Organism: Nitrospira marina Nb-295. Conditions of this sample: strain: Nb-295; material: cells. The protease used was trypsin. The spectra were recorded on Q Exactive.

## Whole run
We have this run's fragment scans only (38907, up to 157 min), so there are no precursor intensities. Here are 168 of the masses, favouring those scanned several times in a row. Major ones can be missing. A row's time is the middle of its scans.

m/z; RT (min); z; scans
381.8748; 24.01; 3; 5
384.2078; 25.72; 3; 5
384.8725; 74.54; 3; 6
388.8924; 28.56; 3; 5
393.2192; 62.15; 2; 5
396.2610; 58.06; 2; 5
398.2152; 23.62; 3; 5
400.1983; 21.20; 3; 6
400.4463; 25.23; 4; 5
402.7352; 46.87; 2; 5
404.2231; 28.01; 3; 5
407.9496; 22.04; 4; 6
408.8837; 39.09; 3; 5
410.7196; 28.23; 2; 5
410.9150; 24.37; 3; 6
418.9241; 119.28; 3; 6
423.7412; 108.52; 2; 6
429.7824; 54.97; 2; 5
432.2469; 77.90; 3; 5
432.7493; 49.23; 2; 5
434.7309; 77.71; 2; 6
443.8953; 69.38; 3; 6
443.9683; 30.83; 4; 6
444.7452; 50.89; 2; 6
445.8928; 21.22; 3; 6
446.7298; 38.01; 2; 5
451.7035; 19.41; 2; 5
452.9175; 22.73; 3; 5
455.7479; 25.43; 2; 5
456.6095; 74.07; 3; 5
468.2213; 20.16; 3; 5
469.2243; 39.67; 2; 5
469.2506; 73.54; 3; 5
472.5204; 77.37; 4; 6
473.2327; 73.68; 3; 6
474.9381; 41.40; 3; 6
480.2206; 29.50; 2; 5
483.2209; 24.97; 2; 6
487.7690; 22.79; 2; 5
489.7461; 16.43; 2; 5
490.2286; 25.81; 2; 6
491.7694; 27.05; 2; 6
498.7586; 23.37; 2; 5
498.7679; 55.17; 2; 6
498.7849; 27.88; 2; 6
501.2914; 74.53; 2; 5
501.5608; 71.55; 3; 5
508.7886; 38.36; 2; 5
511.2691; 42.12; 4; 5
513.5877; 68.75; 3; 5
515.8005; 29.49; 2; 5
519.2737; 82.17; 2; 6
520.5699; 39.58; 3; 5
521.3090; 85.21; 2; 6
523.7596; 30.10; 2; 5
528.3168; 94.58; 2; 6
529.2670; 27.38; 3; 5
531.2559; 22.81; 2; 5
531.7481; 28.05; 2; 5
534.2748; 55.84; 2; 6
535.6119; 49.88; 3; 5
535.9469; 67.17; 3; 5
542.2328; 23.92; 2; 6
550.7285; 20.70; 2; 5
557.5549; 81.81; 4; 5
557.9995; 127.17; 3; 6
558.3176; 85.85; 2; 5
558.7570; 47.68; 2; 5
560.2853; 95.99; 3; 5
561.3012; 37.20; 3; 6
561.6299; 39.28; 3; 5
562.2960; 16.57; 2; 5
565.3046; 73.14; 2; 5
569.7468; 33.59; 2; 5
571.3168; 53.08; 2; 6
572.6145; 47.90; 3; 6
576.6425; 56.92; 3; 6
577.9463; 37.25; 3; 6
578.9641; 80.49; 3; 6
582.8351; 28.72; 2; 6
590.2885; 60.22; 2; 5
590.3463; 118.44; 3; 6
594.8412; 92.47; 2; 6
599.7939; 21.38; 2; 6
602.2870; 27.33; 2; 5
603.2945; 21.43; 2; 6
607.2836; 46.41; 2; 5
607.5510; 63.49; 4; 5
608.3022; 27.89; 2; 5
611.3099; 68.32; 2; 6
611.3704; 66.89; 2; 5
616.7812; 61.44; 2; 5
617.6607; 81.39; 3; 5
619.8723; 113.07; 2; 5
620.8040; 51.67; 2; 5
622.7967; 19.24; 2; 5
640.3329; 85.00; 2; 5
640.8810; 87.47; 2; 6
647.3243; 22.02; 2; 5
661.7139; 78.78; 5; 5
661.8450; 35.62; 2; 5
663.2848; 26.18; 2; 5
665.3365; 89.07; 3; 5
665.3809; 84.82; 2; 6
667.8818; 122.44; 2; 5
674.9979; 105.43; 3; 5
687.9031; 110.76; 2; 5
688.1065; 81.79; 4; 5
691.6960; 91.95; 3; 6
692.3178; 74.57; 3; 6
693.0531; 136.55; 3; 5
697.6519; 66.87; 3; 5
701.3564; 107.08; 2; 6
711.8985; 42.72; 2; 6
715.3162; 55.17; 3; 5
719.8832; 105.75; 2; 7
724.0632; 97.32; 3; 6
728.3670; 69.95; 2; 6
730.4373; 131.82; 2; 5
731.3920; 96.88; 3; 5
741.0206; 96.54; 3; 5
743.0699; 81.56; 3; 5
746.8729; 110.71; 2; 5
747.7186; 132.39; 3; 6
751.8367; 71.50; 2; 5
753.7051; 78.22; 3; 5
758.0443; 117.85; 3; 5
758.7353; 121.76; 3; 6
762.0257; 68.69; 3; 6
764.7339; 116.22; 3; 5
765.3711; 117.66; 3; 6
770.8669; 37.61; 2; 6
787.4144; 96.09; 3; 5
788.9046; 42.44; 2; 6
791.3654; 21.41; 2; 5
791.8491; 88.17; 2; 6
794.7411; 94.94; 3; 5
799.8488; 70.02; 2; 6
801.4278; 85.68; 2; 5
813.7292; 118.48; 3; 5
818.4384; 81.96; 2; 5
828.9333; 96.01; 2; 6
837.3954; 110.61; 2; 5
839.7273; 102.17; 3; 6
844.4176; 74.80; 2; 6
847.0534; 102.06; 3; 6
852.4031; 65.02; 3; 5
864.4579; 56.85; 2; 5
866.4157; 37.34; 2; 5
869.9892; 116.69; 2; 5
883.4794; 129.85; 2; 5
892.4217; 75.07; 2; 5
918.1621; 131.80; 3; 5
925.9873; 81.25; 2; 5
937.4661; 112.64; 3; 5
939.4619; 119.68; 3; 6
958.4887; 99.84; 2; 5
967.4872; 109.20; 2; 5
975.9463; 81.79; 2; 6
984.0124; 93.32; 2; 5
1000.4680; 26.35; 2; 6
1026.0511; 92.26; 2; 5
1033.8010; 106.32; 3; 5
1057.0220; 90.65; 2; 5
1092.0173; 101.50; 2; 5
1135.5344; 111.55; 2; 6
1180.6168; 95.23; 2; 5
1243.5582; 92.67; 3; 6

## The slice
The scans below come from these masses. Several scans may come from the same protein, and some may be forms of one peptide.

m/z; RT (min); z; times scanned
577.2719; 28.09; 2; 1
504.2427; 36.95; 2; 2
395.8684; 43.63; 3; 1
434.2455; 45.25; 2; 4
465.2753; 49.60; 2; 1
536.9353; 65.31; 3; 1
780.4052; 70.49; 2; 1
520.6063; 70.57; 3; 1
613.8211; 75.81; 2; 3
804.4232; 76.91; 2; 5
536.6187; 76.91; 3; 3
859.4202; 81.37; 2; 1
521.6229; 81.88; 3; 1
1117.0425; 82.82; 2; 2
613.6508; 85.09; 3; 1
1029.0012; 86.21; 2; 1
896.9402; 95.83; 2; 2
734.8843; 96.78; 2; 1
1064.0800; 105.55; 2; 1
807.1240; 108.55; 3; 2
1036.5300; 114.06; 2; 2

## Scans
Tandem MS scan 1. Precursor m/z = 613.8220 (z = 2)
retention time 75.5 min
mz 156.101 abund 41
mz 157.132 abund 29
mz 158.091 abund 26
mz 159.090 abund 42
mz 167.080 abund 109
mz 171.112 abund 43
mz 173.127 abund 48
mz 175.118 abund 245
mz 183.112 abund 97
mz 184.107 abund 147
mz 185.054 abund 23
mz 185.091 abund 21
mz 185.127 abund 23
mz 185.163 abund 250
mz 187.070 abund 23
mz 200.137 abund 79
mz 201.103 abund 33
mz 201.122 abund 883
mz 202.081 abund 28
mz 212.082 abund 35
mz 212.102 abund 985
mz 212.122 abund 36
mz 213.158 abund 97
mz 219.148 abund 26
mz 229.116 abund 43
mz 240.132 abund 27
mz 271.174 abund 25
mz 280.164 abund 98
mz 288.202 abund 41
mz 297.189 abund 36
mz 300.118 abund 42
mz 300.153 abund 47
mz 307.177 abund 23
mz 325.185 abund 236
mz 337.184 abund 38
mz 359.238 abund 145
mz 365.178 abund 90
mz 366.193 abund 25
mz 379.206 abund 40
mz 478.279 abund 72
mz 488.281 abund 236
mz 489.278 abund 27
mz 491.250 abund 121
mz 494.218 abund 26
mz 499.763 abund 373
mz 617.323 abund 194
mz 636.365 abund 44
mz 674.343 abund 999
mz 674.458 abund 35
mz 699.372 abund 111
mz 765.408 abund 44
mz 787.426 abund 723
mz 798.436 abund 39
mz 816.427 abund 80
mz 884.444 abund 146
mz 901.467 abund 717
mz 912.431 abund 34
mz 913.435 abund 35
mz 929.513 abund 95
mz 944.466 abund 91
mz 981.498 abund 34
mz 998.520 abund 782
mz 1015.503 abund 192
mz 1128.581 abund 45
Candidate peptides: unassigned

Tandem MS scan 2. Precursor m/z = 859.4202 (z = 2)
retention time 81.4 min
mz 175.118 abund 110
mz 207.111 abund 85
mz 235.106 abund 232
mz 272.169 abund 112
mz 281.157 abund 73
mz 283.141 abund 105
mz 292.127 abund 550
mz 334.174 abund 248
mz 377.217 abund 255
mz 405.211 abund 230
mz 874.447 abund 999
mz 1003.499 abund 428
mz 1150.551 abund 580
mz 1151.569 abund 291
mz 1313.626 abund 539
Candidate peptides:
1. AYGLYFEPLNC(+57.02)SKR (confidence 99%)
Source protein: Peroxiredoxin (bcp2, A0A0K2GIB3, Nitrospira moscoviensis)
Identified fragments:
- y7, 874.447
- y9, 1150.551
- b3, 292.127
- y10, 1313.626
- y8, 1003.499
- a4, 377.217
- YGL internal, 334.174
- b2, 235.106
- b4, 405.211
- y1, 175.118
- a2, 207.111

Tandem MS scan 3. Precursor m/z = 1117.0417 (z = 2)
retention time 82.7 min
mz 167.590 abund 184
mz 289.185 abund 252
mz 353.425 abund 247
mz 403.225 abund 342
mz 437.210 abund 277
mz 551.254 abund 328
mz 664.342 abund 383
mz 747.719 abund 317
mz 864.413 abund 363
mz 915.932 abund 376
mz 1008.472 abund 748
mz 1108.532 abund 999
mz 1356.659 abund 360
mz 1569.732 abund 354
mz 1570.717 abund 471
Candidate peptides:
1. LGEHNIDVLEGNEQFINAAK, carrying a sodium ion in place of a proton (+21.982 Da) at an undetermined site (confidence 40%)
2. another sequence or form (confidence 60%)
Source protein: Trypsin (P00761, Sus scrofa), a common contaminant, if the peptide is right
Identified fragments:
- parent-NH3 2+, 1108.532
- b18 2+, 1008.472
- b14, 1570.717
- b6, 664.342
- b16 2+, 915.932
- y14, 1569.732
- y4, 403.225
- b5, 551.254
- b4, 437.210
- y3, 289.185

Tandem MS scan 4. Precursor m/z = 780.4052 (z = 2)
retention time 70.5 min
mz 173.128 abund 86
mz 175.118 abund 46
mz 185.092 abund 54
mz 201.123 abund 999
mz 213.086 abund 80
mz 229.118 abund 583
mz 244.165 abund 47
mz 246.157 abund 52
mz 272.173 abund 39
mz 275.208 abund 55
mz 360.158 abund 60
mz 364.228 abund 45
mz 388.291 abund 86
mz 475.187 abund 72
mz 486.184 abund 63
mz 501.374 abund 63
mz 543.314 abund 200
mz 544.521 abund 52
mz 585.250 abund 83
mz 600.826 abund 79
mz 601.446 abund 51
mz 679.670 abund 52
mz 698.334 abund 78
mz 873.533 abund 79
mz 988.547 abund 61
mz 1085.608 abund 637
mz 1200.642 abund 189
Candidate peptides:
1. DLMDPDTGDVILKK (confidence 99%)
Source protein: DNA-directed RNA polymerase subunit beta (rpoB, A0A0K2GAJ6, Nitrospira moscoviensis)
Identified fragments:
- a2, 201.123
- y10, 1085.608
- b2, 229.118
- y10 2+, 543.314
- y11, 1200.642
- y3, 388.291
- PDTGDV internal, 585.250
- DP internal, 213.086
- y11 2+, 600.826
- y8, 873.533
- b13-H2O 2+, 698.334
- b4, 475.187
- y4, 501.374
- PDTGD internal, 486.184
- b3, 360.158
- y2, 275.208
- DP-CO internal, 185.092

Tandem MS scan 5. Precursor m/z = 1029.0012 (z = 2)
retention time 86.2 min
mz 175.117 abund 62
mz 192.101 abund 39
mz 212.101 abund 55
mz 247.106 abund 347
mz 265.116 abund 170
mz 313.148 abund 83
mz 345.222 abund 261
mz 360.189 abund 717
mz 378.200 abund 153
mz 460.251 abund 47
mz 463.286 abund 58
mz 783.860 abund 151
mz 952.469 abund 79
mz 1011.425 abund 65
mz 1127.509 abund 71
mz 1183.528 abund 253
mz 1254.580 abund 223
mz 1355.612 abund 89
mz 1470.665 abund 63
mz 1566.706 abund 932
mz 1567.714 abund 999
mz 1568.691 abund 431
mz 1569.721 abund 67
Candidate peptides:
1. YTILPNTAGC(+71.04)YTVEDAVR (confidence 70%)
2. another sequence or form (confidence 30%)
Source protein: Thiazole synthase (thiG, A0A0K2GH65, Nitrospira moscoviensis), if the peptide is right
Identified fragments:
- y14 isotope, 1567.714
- y14, 1566.706
- b3-H2O, 360.189
- b2-H2O, 247.106
- y3, 345.222
- y10, 1183.528
- y11, 1254.580
- b2, 265.116
- b3, 378.200
- y14 2+, 783.860
- y12, 1355.612
- PNT internal, 313.148
- y8, 952.469
- y1, 175.117
- PN internal, 212.101
- y4, 460.251

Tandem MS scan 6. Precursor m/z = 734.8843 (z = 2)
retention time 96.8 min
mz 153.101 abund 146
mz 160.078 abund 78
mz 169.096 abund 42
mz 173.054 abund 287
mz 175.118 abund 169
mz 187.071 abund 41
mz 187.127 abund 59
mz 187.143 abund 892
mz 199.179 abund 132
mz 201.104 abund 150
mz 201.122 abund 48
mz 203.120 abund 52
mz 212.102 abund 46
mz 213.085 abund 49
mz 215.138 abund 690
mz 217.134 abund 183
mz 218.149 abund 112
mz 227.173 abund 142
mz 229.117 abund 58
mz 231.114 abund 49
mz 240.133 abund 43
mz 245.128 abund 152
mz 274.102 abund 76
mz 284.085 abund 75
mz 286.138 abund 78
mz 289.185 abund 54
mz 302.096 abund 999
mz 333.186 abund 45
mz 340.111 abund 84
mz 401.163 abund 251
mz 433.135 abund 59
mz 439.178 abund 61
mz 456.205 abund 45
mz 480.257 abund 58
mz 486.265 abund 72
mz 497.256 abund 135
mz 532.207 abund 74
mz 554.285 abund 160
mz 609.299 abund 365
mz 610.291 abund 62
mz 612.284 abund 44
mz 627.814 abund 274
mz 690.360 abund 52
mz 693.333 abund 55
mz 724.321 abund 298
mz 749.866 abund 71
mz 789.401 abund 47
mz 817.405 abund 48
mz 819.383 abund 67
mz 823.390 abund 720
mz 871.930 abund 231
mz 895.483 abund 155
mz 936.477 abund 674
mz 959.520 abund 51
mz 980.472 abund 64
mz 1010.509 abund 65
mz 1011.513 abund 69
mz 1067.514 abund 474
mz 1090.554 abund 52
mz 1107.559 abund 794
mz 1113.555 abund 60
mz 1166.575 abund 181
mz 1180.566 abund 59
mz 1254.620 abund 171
Candidate peptides:
1. TLFPDTAGLIEAAK, carrying a sodium ion in place of a proton (+21.982 Da) at an undetermined site (confidence 40%)
2. another sequence or form (confidence 60%)
Source protein: Thiazole synthase (thiG, A0A0K2GH65, Nitrospira moscoviensis), if the peptide is right
Identified fragments:
- a2, 187.143
- y11, 1107.559
- b2, 215.138
- y12 2+, 627.814
- y12, 1254.620
- y11 2+, 554.285
- y9, 895.483
- y2, 218.149
- y10 isotope, 1011.513
- y10, 1010.509
- b11, 1180.566
- y3, 289.185
- y2-NH3, 201.122

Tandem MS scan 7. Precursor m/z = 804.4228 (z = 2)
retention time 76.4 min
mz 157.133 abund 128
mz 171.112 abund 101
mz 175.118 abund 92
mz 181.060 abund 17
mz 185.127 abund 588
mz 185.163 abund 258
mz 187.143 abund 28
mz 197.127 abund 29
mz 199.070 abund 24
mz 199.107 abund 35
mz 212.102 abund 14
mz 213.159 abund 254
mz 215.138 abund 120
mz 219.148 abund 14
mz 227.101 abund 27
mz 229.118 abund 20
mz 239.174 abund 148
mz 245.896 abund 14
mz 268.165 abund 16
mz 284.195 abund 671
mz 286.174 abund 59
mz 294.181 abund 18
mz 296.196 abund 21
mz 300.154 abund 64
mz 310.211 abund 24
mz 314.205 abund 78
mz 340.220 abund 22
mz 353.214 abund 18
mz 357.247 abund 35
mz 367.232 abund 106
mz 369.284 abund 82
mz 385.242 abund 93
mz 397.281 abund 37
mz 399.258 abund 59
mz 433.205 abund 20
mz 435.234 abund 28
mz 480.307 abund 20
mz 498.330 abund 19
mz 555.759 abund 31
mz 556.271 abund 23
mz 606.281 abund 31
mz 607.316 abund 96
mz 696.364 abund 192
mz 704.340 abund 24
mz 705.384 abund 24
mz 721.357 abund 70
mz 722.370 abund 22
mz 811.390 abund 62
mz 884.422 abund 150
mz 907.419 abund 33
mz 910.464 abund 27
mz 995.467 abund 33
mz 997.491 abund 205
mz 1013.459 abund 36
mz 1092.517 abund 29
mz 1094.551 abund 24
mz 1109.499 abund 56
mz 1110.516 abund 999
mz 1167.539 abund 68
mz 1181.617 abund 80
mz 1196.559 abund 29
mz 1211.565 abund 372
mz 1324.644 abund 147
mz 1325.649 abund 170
Candidate peptides:
1. IVAITPEYNPTAYR (confidence 75%)
2. another sequence or form (confidence 25%)
Identified fragments:
- y9, 1110.516
- b3, 284.195
- AI internal, 185.127
- y10, 1211.565
- a2, 185.163
- b2, 213.159
- y11 isotope, 1325.649
- y7, 884.422
- y11, 1324.644
- AI-CO internal, 157.133
- IT internal, 215.138
- VA internal, 171.112
- y5, 607.316
- VAIT internal, 385.242
- y1, 175.118
- a4, 369.284
- b11-H2O, 1181.617
- y6, 721.357
- AIT internal, 286.174
- b4, 397.281
- y8, 1013.459
- TP internal, 199.107
- y10 2+, 606.281
- y9 2+, 555.759
- IT-H2O internal, 197.127
- IT-CO internal, 187.143
- PE internal, 227.101
- y6-NH3, 704.340
- PTAY internal, 433.205
- b5, 498.330
- AIT-H2O internal, 268.165
- NP internal, 212.102

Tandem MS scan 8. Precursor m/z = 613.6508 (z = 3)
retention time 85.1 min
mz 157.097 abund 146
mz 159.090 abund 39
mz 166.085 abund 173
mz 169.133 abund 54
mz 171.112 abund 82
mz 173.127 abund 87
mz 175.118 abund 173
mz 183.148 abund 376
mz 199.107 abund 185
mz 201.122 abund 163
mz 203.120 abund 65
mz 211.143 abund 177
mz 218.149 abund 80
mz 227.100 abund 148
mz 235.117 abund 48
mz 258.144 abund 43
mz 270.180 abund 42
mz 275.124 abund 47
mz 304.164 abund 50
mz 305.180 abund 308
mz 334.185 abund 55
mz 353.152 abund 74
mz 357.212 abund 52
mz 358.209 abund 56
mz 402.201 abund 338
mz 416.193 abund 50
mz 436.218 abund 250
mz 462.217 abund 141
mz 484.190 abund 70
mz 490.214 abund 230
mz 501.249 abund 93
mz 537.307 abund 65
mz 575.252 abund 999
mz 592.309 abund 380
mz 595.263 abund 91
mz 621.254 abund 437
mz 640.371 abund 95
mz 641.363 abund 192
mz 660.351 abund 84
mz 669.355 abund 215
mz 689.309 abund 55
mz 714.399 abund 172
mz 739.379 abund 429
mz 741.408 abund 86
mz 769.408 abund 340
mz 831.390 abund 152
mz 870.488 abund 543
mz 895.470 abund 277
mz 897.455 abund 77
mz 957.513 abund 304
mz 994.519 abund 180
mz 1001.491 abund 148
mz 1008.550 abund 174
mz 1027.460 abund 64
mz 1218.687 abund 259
Candidate peptides:
1. MGGTHHPLLGVFGVMSAK (confidence 99%)
Source protein: Uncharacterized protein (NIDE0901, D8PBQ6, Nitrospira defluvii)
Identified fragments:
- b6, 621.254
- y7, 739.379
- y6, 592.309
- y3, 305.180
- y9, 895.470
- y12, 1218.687
- y4, 436.218
- y10, 1008.550
- y2-NH3, 201.122
- b8, 831.390
- b10, 1001.491
- b10 2+, 501.249
- y2, 218.149
- GGTH internal, 353.152
- b5, 484.190
- GVF internal, 304.164
- b8 2+, 416.193
- LGV internal, 270.180

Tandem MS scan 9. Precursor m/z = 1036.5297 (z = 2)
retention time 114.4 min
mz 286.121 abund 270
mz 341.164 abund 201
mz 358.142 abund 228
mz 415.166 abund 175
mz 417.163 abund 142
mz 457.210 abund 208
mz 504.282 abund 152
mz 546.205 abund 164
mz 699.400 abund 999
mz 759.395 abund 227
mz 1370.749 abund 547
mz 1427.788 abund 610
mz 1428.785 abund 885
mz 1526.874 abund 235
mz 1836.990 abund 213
Candidate peptides:
1. MGPMEVGPYGVLQPIADGLK (confidence 90%)
Source protein: NADH-quinone oxidoreductase subunit H (nuoH, D8PAX2, Nitrospira defluvii)
Identified fragments:
- y14 isotope, 1428.785
- y14, 1427.788
- y13, 1370.749
- b3, 286.121
- y15, 1526.874
- PME internal, 358.142
- PMEV internal, 457.210
- GPME internal, 415.166
- b5, 546.205
- b4, 417.163

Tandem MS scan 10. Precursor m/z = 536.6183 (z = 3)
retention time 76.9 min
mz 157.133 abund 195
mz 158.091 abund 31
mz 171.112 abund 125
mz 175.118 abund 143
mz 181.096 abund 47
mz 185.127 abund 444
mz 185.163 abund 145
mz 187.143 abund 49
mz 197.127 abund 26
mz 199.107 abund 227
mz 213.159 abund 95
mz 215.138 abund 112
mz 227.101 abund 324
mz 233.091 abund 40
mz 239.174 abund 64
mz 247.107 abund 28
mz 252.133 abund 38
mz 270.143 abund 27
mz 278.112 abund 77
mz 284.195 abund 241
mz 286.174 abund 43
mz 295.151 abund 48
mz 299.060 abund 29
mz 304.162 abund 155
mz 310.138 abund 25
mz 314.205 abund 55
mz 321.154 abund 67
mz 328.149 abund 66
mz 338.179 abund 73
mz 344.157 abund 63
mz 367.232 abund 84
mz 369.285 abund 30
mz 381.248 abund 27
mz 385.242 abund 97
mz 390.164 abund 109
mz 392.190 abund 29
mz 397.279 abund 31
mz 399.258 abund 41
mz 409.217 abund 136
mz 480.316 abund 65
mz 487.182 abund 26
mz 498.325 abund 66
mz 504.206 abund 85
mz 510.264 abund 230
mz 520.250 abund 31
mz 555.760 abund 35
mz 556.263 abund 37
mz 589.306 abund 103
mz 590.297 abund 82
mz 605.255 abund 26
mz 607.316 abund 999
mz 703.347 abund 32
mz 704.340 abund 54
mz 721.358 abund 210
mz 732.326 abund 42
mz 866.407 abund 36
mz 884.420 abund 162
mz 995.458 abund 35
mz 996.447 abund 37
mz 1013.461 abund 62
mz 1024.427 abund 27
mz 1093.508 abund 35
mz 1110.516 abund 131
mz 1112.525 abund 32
Candidate peptides:
1. IVAITPEYNPTAYR (confidence 75%)
2. another sequence or form (confidence 25%)
Identified fragments:
- y5, 607.316
- AI internal, 185.127
- PE internal, 227.101
- b3, 284.195
- y4, 510.264
- TP internal, 199.107
- y6, 721.358
- AI-CO internal, 157.133
- y7, 884.420
- y5 2+, 304.162
- a2, 185.163
- y1, 175.118
- y3, 409.217
- y9, 1110.516
- VA internal, 171.112
- IT internal, 215.138
- PEY internal, 390.164
- y5-H2O, 589.306
- VAIT internal, 385.242
- b2, 213.159
- PEYN internal, 504.206
- YN internal, 278.112
- y2, 338.179
- y2-NH3, 321.154
- b5, 498.325
- TPE internal, 328.149
- b5-H2O, 480.316
- y8, 1013.461
- IT-CO internal, 187.143
- TP-H2O internal, 181.096
- AIT internal, 286.174
- PTA-H2O internal, 252.133
- y9 2+ isotope, 556.263
- y7-H2O, 866.407
- y8-H2O, 995.458
- y9 2+, 555.760
- y6-H2O, 703.347
- y1-NH3, 158.091
- b4, 397.279
- a4, 369.285
- y3-NH3, 392.190
- PTA internal, 270.143
- IT-H2O internal, 197.127
- TPE-H2O internal, 310.138

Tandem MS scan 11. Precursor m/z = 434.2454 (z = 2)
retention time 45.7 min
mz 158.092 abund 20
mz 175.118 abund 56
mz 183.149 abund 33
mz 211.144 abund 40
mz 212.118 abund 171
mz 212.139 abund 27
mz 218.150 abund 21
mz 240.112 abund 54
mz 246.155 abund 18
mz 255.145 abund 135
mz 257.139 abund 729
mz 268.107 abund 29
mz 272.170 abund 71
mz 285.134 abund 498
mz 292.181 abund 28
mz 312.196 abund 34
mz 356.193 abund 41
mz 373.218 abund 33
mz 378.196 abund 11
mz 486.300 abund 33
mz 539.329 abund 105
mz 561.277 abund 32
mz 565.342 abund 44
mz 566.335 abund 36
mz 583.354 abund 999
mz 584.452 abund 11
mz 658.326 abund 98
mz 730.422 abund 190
Candidate peptides:
1. HFPLTPR (confidence 99%)
Source protein: S-adenosylmethionine synthase (metK, A0ABM8QGP4, Nitrospira defluvii)
Identified fragments:
- y5, 583.354
- a2, 257.139
- b2, 285.134
- y6, 730.422
- y2-NH3, 255.145
- y2, 272.170
- y1, 175.118
- y5-H2O, 565.342
- y3-NH3, 356.193
- PL internal, 211.144
- y3, 373.218
- y4, 486.300
- PL-CO internal, 183.149
- y5 2+, 292.181
- y1-NH3, 158.092

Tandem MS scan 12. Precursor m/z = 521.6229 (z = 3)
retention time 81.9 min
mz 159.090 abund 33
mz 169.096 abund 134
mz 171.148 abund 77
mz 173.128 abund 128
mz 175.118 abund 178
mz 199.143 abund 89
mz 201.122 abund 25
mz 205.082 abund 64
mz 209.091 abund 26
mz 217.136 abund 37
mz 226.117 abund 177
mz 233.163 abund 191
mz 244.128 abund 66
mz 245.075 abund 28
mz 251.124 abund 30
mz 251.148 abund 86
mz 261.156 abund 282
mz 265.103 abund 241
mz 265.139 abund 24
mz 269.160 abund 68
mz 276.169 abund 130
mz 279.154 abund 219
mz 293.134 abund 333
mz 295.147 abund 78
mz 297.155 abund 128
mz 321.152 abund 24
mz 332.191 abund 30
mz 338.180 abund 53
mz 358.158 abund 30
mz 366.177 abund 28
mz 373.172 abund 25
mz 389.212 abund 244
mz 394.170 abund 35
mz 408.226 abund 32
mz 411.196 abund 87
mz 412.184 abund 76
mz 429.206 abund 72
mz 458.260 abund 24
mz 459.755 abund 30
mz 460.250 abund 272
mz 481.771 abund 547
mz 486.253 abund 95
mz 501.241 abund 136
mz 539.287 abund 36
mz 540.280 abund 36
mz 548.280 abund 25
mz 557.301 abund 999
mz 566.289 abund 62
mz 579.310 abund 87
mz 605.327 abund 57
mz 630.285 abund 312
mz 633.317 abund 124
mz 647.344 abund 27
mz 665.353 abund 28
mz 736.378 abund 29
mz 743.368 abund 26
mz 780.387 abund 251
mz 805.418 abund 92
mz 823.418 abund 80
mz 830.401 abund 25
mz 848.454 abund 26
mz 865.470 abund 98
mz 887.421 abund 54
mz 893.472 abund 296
Candidate peptides:
1. LFFKEDIIPAGANK (confidence 99%)
Source protein: NADH-quinone oxidoreductase subunit H (nuoH, D8PAX2, Nitrospira defluvii)
Identified fragments:
- y6, 557.301
- b7, 893.472
- b2, 261.156
- y5, 460.250
- b6, 780.387
- y4, 389.212
- y6 2+, 279.154
- a2, 233.163
- PAG internal, 226.117
- PA internal, 169.096
- FK internal, 276.169
- PAGA internal, 297.155
- KEDI internal, 486.253
- PAGAN internal, 411.196
- b10-NH3 2+, 579.310
- y2-NH3, 244.128
- y6-NH3, 540.280
- b3, 408.226
- EDI internal, 358.158
- y3, 332.191
- ED internal, 245.075
- KED internal, 373.172

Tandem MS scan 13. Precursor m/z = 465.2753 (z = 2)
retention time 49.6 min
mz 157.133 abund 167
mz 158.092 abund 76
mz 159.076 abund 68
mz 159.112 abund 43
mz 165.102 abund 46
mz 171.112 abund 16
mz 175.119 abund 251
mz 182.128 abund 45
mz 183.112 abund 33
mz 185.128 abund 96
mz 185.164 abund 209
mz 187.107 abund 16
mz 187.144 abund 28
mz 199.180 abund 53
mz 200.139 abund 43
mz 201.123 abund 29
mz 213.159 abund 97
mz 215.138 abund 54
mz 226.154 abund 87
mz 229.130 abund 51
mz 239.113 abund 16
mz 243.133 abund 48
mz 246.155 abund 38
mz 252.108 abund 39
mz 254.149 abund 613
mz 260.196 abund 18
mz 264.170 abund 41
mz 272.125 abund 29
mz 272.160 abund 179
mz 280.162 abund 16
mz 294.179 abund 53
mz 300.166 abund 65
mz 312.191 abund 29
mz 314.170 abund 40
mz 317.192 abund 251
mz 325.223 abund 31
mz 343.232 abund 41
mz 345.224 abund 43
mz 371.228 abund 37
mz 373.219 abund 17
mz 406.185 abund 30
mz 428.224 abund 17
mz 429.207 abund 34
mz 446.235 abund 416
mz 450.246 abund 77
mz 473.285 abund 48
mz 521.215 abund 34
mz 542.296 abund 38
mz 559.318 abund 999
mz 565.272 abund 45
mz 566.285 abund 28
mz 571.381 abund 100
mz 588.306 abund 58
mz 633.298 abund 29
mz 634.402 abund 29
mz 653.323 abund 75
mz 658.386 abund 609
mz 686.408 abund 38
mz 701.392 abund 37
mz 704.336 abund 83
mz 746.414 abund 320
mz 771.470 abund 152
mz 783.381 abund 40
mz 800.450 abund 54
Candidate peptides:
1. GTLVIEAAR (confidence 99%)
Source protein: NADH-quinone oxidoreductase (nuoG, D8PAX3, Nitrospira defluvii)
Identified fragments:
- y5, 559.318
- b3-H2O, 254.149
- y6, 658.386
- y4, 446.235
- y3, 317.192
- y1, 175.119
- LV-CO internal, 185.164
- b3, 272.160
- y7, 771.470
- LV internal, 213.159
- y1-NH3, 158.092
- b2, 159.076
- y3-NH3, 300.166
- TL internal, 215.138
- y2-NH3, 229.130
- IE internal, 243.133
- a4, 343.232
- IEA internal, 314.170
- y5-NH3, 542.296
- y2, 246.155
- b4, 371.228
- y4-NH3, 429.207
- EAA internal, 272.125
- TL-CO internal, 187.144
- y4-H2O, 428.224
- y5 2+, 280.162

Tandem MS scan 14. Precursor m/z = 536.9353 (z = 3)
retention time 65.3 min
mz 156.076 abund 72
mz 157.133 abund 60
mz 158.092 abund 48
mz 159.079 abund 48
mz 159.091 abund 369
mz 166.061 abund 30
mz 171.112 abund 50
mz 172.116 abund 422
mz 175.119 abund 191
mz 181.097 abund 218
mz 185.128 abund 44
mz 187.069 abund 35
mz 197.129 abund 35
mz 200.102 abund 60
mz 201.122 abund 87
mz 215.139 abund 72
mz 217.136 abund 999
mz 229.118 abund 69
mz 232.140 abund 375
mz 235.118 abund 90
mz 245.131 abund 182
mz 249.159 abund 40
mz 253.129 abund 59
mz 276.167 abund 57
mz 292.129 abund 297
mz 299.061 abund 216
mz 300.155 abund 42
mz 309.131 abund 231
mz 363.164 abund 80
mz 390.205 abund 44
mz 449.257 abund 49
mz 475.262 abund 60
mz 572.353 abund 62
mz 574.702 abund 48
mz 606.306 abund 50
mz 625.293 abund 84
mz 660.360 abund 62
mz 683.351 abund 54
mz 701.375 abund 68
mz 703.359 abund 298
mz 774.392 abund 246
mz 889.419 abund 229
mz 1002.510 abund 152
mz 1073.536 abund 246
Candidate peptides:
1. MIYQALDAPMKDGR (confidence 99%)
Source protein: BolA-like protein (NITMOv2_4089, A0A0K2GHR8, Nitrospira moscoviensis)
Identified fragments:
- a2, 217.136
- y2, 232.140
- y6, 703.359
- YQ internal, 292.129
- y10, 1073.536
- y7, 774.392
- y8, 889.419
- y1, 175.119
- b2, 245.131
- y9, 1002.510
- LD-CO internal, 201.122
- YQA internal, 363.164
- LD internal, 229.118
- QA internal, 200.102
- AL-CO internal, 157.133
- y4, 475.262
- y5, 606.306
- y1-NH3, 158.092
- AL internal, 185.128
- ALD internal, 300.155
- DA internal, 187.069

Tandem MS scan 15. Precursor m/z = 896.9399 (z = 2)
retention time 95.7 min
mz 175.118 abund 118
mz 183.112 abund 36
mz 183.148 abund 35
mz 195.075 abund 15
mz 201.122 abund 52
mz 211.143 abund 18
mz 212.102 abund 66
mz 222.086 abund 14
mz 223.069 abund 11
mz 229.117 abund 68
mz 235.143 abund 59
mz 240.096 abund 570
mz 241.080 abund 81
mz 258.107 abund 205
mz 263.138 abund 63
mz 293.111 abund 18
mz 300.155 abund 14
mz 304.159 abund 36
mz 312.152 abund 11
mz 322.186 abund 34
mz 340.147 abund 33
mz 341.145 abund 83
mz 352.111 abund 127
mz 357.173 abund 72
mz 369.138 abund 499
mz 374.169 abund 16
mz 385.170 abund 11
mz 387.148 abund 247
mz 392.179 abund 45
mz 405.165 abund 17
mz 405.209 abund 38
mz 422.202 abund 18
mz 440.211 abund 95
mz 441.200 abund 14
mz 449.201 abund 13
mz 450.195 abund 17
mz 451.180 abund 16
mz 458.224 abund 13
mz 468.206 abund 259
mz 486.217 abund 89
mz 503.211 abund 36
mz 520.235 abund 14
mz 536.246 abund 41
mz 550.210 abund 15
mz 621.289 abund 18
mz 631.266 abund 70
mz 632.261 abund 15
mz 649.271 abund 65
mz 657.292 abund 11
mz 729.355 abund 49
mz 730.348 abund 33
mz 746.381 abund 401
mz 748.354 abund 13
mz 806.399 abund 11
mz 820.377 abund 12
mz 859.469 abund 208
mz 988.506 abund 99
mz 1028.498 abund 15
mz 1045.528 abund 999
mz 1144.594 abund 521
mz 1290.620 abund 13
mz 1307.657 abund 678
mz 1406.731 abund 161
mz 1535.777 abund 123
Candidate peptides:
1. EQEVYVGELPLMTER (confidence 99%)
Source protein: DNA-directed RNA polymerase subunit beta (rpoB, A0A0K2GAJ6, Nitrospira moscoviensis)
Identified fragments:
- y9, 1045.528
- y11, 1307.657
- b2-H2O, 240.096
- y10, 1144.594
- b3-H2O, 369.138
- y6, 746.381
- b4-H2O, 468.206
- b3, 387.148
- y7, 859.469
- b2, 258.107
- y12, 1406.731
- y13, 1535.777
- y1, 175.118
- y8, 988.506
- b4, 486.217
- b2-NH3, 241.080
- QEV internal, 357.173
- b5-H2O, 631.266
- EV internal, 229.117
- VY internal, 263.138
- VY-CO internal, 235.143
- EV-CO internal, 201.122
- y6-NH3, 729.355
- EVY internal, 392.179
- y4, 536.246
- y3, 405.209
- y2, 304.159
- LP-CO internal, 183.148
- LP internal, 211.143
- EVY-H2O internal, 374.169
- y9-NH3, 1028.498
- GEL internal, 300.155
- QEVY internal, 520.235
- b6, 748.354
- y11-NH3, 1290.620
- YVGE internal, 449.201
- a4, 458.224

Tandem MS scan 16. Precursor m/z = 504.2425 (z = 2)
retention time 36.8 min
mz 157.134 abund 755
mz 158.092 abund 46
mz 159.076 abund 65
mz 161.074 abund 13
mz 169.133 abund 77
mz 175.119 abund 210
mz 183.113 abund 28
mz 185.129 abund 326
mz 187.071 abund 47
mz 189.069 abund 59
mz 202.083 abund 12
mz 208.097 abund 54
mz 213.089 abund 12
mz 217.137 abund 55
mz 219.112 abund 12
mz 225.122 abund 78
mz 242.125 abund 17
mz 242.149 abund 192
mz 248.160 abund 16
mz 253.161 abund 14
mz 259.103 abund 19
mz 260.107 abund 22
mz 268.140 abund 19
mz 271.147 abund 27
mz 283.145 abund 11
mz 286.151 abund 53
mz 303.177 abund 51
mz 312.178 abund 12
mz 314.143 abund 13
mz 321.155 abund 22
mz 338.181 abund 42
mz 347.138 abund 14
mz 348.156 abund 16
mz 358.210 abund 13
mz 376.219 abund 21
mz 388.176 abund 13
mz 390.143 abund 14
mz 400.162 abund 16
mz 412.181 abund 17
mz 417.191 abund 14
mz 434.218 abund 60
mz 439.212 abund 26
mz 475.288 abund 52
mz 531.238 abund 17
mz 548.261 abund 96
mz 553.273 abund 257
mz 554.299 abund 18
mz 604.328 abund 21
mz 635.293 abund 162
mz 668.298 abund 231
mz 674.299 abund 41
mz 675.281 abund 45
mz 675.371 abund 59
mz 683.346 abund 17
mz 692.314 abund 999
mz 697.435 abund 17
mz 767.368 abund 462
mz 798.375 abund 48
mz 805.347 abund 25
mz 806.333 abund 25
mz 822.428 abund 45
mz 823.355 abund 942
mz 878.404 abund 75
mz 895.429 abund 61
Candidate peptides:
1. ALMGSNMQR (confidence 99%)
Source protein: DNA-directed RNA polymerase subunit beta (rpoB, A0A0K2GAJ6, Nitrospira moscoviensis)
Identified fragments:
- y6, 692.314
- y7, 823.355
- a2, 157.134
- b2, 185.129
- y1, 175.119
- y5, 635.293
- y4, 548.261
- y3, 434.218
- MG internal, 189.069
- y2-NH3, 286.151
- y2, 303.177
- y1-NH3, 158.092
- y6-NH3, 675.281
- y6-H2O, 674.299
- y7-H2O, 805.347
- y7-NH3, 806.333
- MQ internal, 260.107
- GSN internal, 259.103
- y4-NH3, 531.238
- y7 2+, 412.181
- y3-NH3, 417.191
- MGSN internal, 390.143
- MG-CO internal, 161.074
- SN internal, 202.083

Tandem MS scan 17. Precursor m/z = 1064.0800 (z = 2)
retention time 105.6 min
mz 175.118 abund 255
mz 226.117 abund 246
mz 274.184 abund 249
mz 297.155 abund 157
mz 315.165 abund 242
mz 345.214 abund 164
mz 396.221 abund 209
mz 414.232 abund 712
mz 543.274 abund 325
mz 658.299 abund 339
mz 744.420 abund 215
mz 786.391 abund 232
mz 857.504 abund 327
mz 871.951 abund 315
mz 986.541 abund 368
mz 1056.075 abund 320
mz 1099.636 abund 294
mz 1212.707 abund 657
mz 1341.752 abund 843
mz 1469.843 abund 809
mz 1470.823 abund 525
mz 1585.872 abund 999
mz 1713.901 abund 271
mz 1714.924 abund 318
Candidate peptides: unknown

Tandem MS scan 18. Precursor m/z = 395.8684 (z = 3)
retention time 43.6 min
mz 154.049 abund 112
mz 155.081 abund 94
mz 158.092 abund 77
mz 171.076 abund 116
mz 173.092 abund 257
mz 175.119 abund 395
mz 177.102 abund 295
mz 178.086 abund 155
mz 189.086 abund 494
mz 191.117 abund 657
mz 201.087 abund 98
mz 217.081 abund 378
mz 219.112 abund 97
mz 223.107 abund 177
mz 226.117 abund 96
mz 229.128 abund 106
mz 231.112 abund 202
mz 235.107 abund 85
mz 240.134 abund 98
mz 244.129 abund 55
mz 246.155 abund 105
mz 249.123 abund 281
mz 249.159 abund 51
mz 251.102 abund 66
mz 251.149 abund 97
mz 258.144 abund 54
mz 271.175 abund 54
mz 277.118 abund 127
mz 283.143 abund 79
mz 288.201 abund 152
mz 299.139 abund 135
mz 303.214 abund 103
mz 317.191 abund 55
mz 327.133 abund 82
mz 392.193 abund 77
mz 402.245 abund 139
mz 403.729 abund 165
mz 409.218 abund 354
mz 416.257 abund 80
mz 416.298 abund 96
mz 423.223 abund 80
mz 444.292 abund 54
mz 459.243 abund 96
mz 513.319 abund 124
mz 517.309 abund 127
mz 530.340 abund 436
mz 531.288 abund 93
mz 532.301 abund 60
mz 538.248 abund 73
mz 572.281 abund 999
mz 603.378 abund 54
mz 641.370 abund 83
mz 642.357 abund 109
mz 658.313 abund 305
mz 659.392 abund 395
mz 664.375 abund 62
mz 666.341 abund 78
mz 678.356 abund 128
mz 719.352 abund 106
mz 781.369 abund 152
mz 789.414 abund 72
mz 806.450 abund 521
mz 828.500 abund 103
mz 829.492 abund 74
Candidate peptides:
1. YSEFENLRK (confidence 99%)
Source protein: Proteasome subunit alpha (prcA, A0A0K2GH61, Nitrospira moscoviensis)
Identified fragments:
- y6, 806.450
- y4, 530.340
- a2, 223.107
- y6 2+, 403.729
- y4-NH3, 513.319
- y5-NH3, 642.357
- y2, 303.214
- y7-H2O 2+, 459.243
- y3, 416.298
- y5-H2O, 641.370
- b2, 251.102

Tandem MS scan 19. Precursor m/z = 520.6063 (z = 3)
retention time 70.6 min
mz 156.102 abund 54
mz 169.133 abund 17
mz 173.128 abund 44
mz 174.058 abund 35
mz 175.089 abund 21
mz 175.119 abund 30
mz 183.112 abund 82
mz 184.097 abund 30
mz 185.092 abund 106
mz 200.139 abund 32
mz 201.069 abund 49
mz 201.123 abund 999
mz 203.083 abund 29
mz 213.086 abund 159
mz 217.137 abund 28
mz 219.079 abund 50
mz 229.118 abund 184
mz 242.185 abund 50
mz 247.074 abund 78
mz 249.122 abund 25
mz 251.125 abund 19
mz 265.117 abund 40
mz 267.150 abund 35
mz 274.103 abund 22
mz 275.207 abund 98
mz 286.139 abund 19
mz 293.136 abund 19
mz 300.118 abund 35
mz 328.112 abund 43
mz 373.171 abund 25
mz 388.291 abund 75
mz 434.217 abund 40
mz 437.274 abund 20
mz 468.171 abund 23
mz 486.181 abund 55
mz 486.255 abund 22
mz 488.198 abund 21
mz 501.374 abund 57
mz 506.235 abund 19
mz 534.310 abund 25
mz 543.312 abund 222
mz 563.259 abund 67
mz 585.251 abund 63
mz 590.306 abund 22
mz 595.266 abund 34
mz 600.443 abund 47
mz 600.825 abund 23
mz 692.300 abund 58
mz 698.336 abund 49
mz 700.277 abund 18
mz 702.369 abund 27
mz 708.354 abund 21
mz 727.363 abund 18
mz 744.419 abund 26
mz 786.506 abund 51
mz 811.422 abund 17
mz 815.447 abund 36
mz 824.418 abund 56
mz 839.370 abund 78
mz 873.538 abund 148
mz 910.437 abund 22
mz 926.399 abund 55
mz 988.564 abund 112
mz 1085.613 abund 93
Same neutral mass as scan 4, at another charge and at about the same time. Recurring here: scan 4's b2, y2, y3, y4, y8, y10, y10 2+ and y11 2+.
Candidate peptides:
1. DLMDPDTGDVILKK (confidence 99%)
Source protein: DNA-directed RNA polymerase subunit beta (rpoB, A0A0K2GAJ6, Nitrospira moscoviensis)
Identified fragments:
- a2, 201.123
- y10 2+, 543.312
- b2, 229.118
- DP internal, 213.086
- y8, 873.538
- y9, 988.564
- DP-CO internal, 185.092
- y2, 275.207
- y10, 1085.613
- MD internal, 247.074
- y3, 388.291
- PDTGDV internal, 585.251
- y4, 501.374
- PDTGD internal, 486.181
- LK internal, 242.185
- MD-CO internal, 219.079
- b13-H2O 2+, 698.336
- y5, 600.443
- DPD internal, 328.112
- y10-H2O 2+, 534.310
- TGDV internal, 373.171
- y11 2+, 600.825
- DTG internal, 274.103
- y8 2+, 437.274

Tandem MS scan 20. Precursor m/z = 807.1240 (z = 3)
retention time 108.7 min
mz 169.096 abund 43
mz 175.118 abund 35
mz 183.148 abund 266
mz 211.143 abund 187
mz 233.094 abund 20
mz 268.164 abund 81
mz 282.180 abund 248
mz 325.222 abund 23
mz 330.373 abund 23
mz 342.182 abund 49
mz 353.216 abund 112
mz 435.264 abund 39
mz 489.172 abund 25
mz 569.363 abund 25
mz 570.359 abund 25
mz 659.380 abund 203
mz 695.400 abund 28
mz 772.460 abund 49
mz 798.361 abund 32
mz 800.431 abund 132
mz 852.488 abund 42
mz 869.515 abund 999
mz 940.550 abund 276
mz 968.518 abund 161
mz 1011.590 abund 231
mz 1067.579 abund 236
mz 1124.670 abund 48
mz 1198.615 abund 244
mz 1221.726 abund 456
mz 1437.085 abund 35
Candidate peptides:
1. KLVDIGC(+71.04)PAVMPLAAPIGSGLGIR (confidence 70%)
2. another sequence or form (confidence 30%)
Source protein: Thiazole synthase (thiG, A0A0K2GH65, Nitrospira moscoviensis), if the peptide is right
Identified fragments:
- y9, 869.515
- y13, 1221.726
- y10, 940.550
- PL-CO internal, 183.148
- PLA internal, 282.180
- b11, 1198.615
- b10, 1067.579
- y11, 1011.590
- y7, 659.380
- PL internal, 211.143
- b9, 968.518
- b7, 800.431
- PLAA internal, 353.216
- PAV internal, 268.164
- y8, 772.460
- MPL internal, 342.182
- y12, 1124.670
- PA internal, 169.096
- y9-NH3, 852.488
- y9 2+, 435.264
- y1, 175.118
- b5, 569.363

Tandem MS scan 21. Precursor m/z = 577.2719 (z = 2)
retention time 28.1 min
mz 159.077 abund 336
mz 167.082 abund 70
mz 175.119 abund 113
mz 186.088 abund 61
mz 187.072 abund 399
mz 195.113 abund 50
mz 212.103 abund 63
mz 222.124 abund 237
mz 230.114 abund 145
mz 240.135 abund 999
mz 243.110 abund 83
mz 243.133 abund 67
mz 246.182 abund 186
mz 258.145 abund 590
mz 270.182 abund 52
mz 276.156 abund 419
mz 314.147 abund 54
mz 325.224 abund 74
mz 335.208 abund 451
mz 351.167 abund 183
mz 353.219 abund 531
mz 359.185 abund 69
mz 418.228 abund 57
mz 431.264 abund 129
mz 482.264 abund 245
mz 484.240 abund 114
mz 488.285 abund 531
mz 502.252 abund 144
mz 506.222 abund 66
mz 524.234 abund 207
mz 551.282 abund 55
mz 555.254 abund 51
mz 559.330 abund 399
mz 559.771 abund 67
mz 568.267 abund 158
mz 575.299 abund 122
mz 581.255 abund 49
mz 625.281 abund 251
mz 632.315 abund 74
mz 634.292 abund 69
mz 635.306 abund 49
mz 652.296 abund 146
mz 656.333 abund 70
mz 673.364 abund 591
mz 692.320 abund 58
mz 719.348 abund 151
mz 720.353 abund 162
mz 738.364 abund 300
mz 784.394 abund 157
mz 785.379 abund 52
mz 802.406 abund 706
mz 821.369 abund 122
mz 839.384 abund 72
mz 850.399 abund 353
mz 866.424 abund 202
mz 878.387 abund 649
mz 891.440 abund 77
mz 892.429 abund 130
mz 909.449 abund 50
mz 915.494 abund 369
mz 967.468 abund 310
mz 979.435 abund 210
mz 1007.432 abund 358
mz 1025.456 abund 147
Candidate peptides:
1. GETQLTPEEK, carrying a sodium ion in place of a proton (+21.982 Da) at an undetermined site (confidence 90%)
Source protein: DNA-directed RNA polymerase subunit beta (rpoB, A0A0K2GAJ6, Nitrospira moscoviensis)
Identified fragments:
- b8, 878.387
- y2-H2O, 258.145
- y2, 276.156
- b2, 187.072
- b9, 1007.432
- a8, 850.399
- a2, 159.077
- y8, 967.468
- y6, 738.364
- y5, 625.281
- a9, 979.435
- y4, 524.234
- y7, 866.424
- y6-H2O, 720.353
- parent-H2O 2+, 568.267
- y8 2+, 484.240
- y4-H2O, 506.222

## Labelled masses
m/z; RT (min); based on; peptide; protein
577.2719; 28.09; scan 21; GETQLTPEEK with a sodium ion in place of a proton (+21.982 Da) (unlocalised); rpoB
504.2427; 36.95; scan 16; ALMGSNMQR; rpoB
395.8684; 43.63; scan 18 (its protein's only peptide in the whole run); YSEFENLRK; prcA (rests on one peptide)
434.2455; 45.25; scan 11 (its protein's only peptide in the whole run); HFPLTPR; metK (rests on one peptide)
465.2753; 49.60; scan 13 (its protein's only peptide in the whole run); GTLVIEAAR; nuoG (rests on one peptide)
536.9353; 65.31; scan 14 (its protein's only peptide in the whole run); MIYQALDAPMKDGR; BolA-like protein (A0A0K2GHR8) (rests on one peptide)
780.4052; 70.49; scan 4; DLMDPDTGDVILKK; rpoB
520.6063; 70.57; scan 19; DLMDPDTGDVILKK; rpoB
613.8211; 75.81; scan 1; no label; -
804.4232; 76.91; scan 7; IVAITPEYNPTAYR (uncertain); -
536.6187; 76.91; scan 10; IVAITPEYNPTAYR (uncertain); -
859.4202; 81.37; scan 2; AYGLYFEPLNC(+57.02)SKR; bcp2
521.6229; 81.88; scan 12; LFFKEDIIPAGANK; nuoH
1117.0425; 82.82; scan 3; LGEHNIDVLEGNEQFINAAK, carrying a sodium ion in place of a proton (+21.982 Da) at an undetermined site (only a guess); Trypsin (P00761) of Sus scrofa, a contaminant, if the peptide is right
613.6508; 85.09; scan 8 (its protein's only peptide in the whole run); MGGTHHPLLGVFGVMSAK; Uncharacterized protein (D8PBQ6) (rests on one peptide)
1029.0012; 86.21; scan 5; YTILPNTAGC(+71.04)YTVEDAVR (uncertain); thiG, if the peptide is right
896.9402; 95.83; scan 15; EQEVYVGELPLMTER; rpoB
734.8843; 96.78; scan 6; TLFPDTAGLIEAAK with a sodium ion in place of a proton (+21.982 Da) (unlocalised) (only a guess); thiG, if the peptide is right
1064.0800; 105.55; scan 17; no label; -
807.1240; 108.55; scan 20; KLVDIGC(+71.04)PAVMPLAAPIGSGLGIR (uncertain); thiG, if the peptide is right
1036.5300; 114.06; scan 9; MGPMEVGPYGVLQPIADGLK; nuoH

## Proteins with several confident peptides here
- Scans 4, 15, 16, 19 and 21: 4 peptides of DNA-directed RNA polymerase subunit beta (rpoB, A0A0K2GAJ6, Nitrospira moscoviensis). These scans cover residues 125-139, 686-694, 899-908 and 995-1008 of its 1318 residues.
- Scans 9 and 12: 2 peptides of NADH-quinone oxidoreductase subunit H (nuoH, D8PAX2, Nitrospira defluvii). These scans cover residues 43-76 of its 355 residues.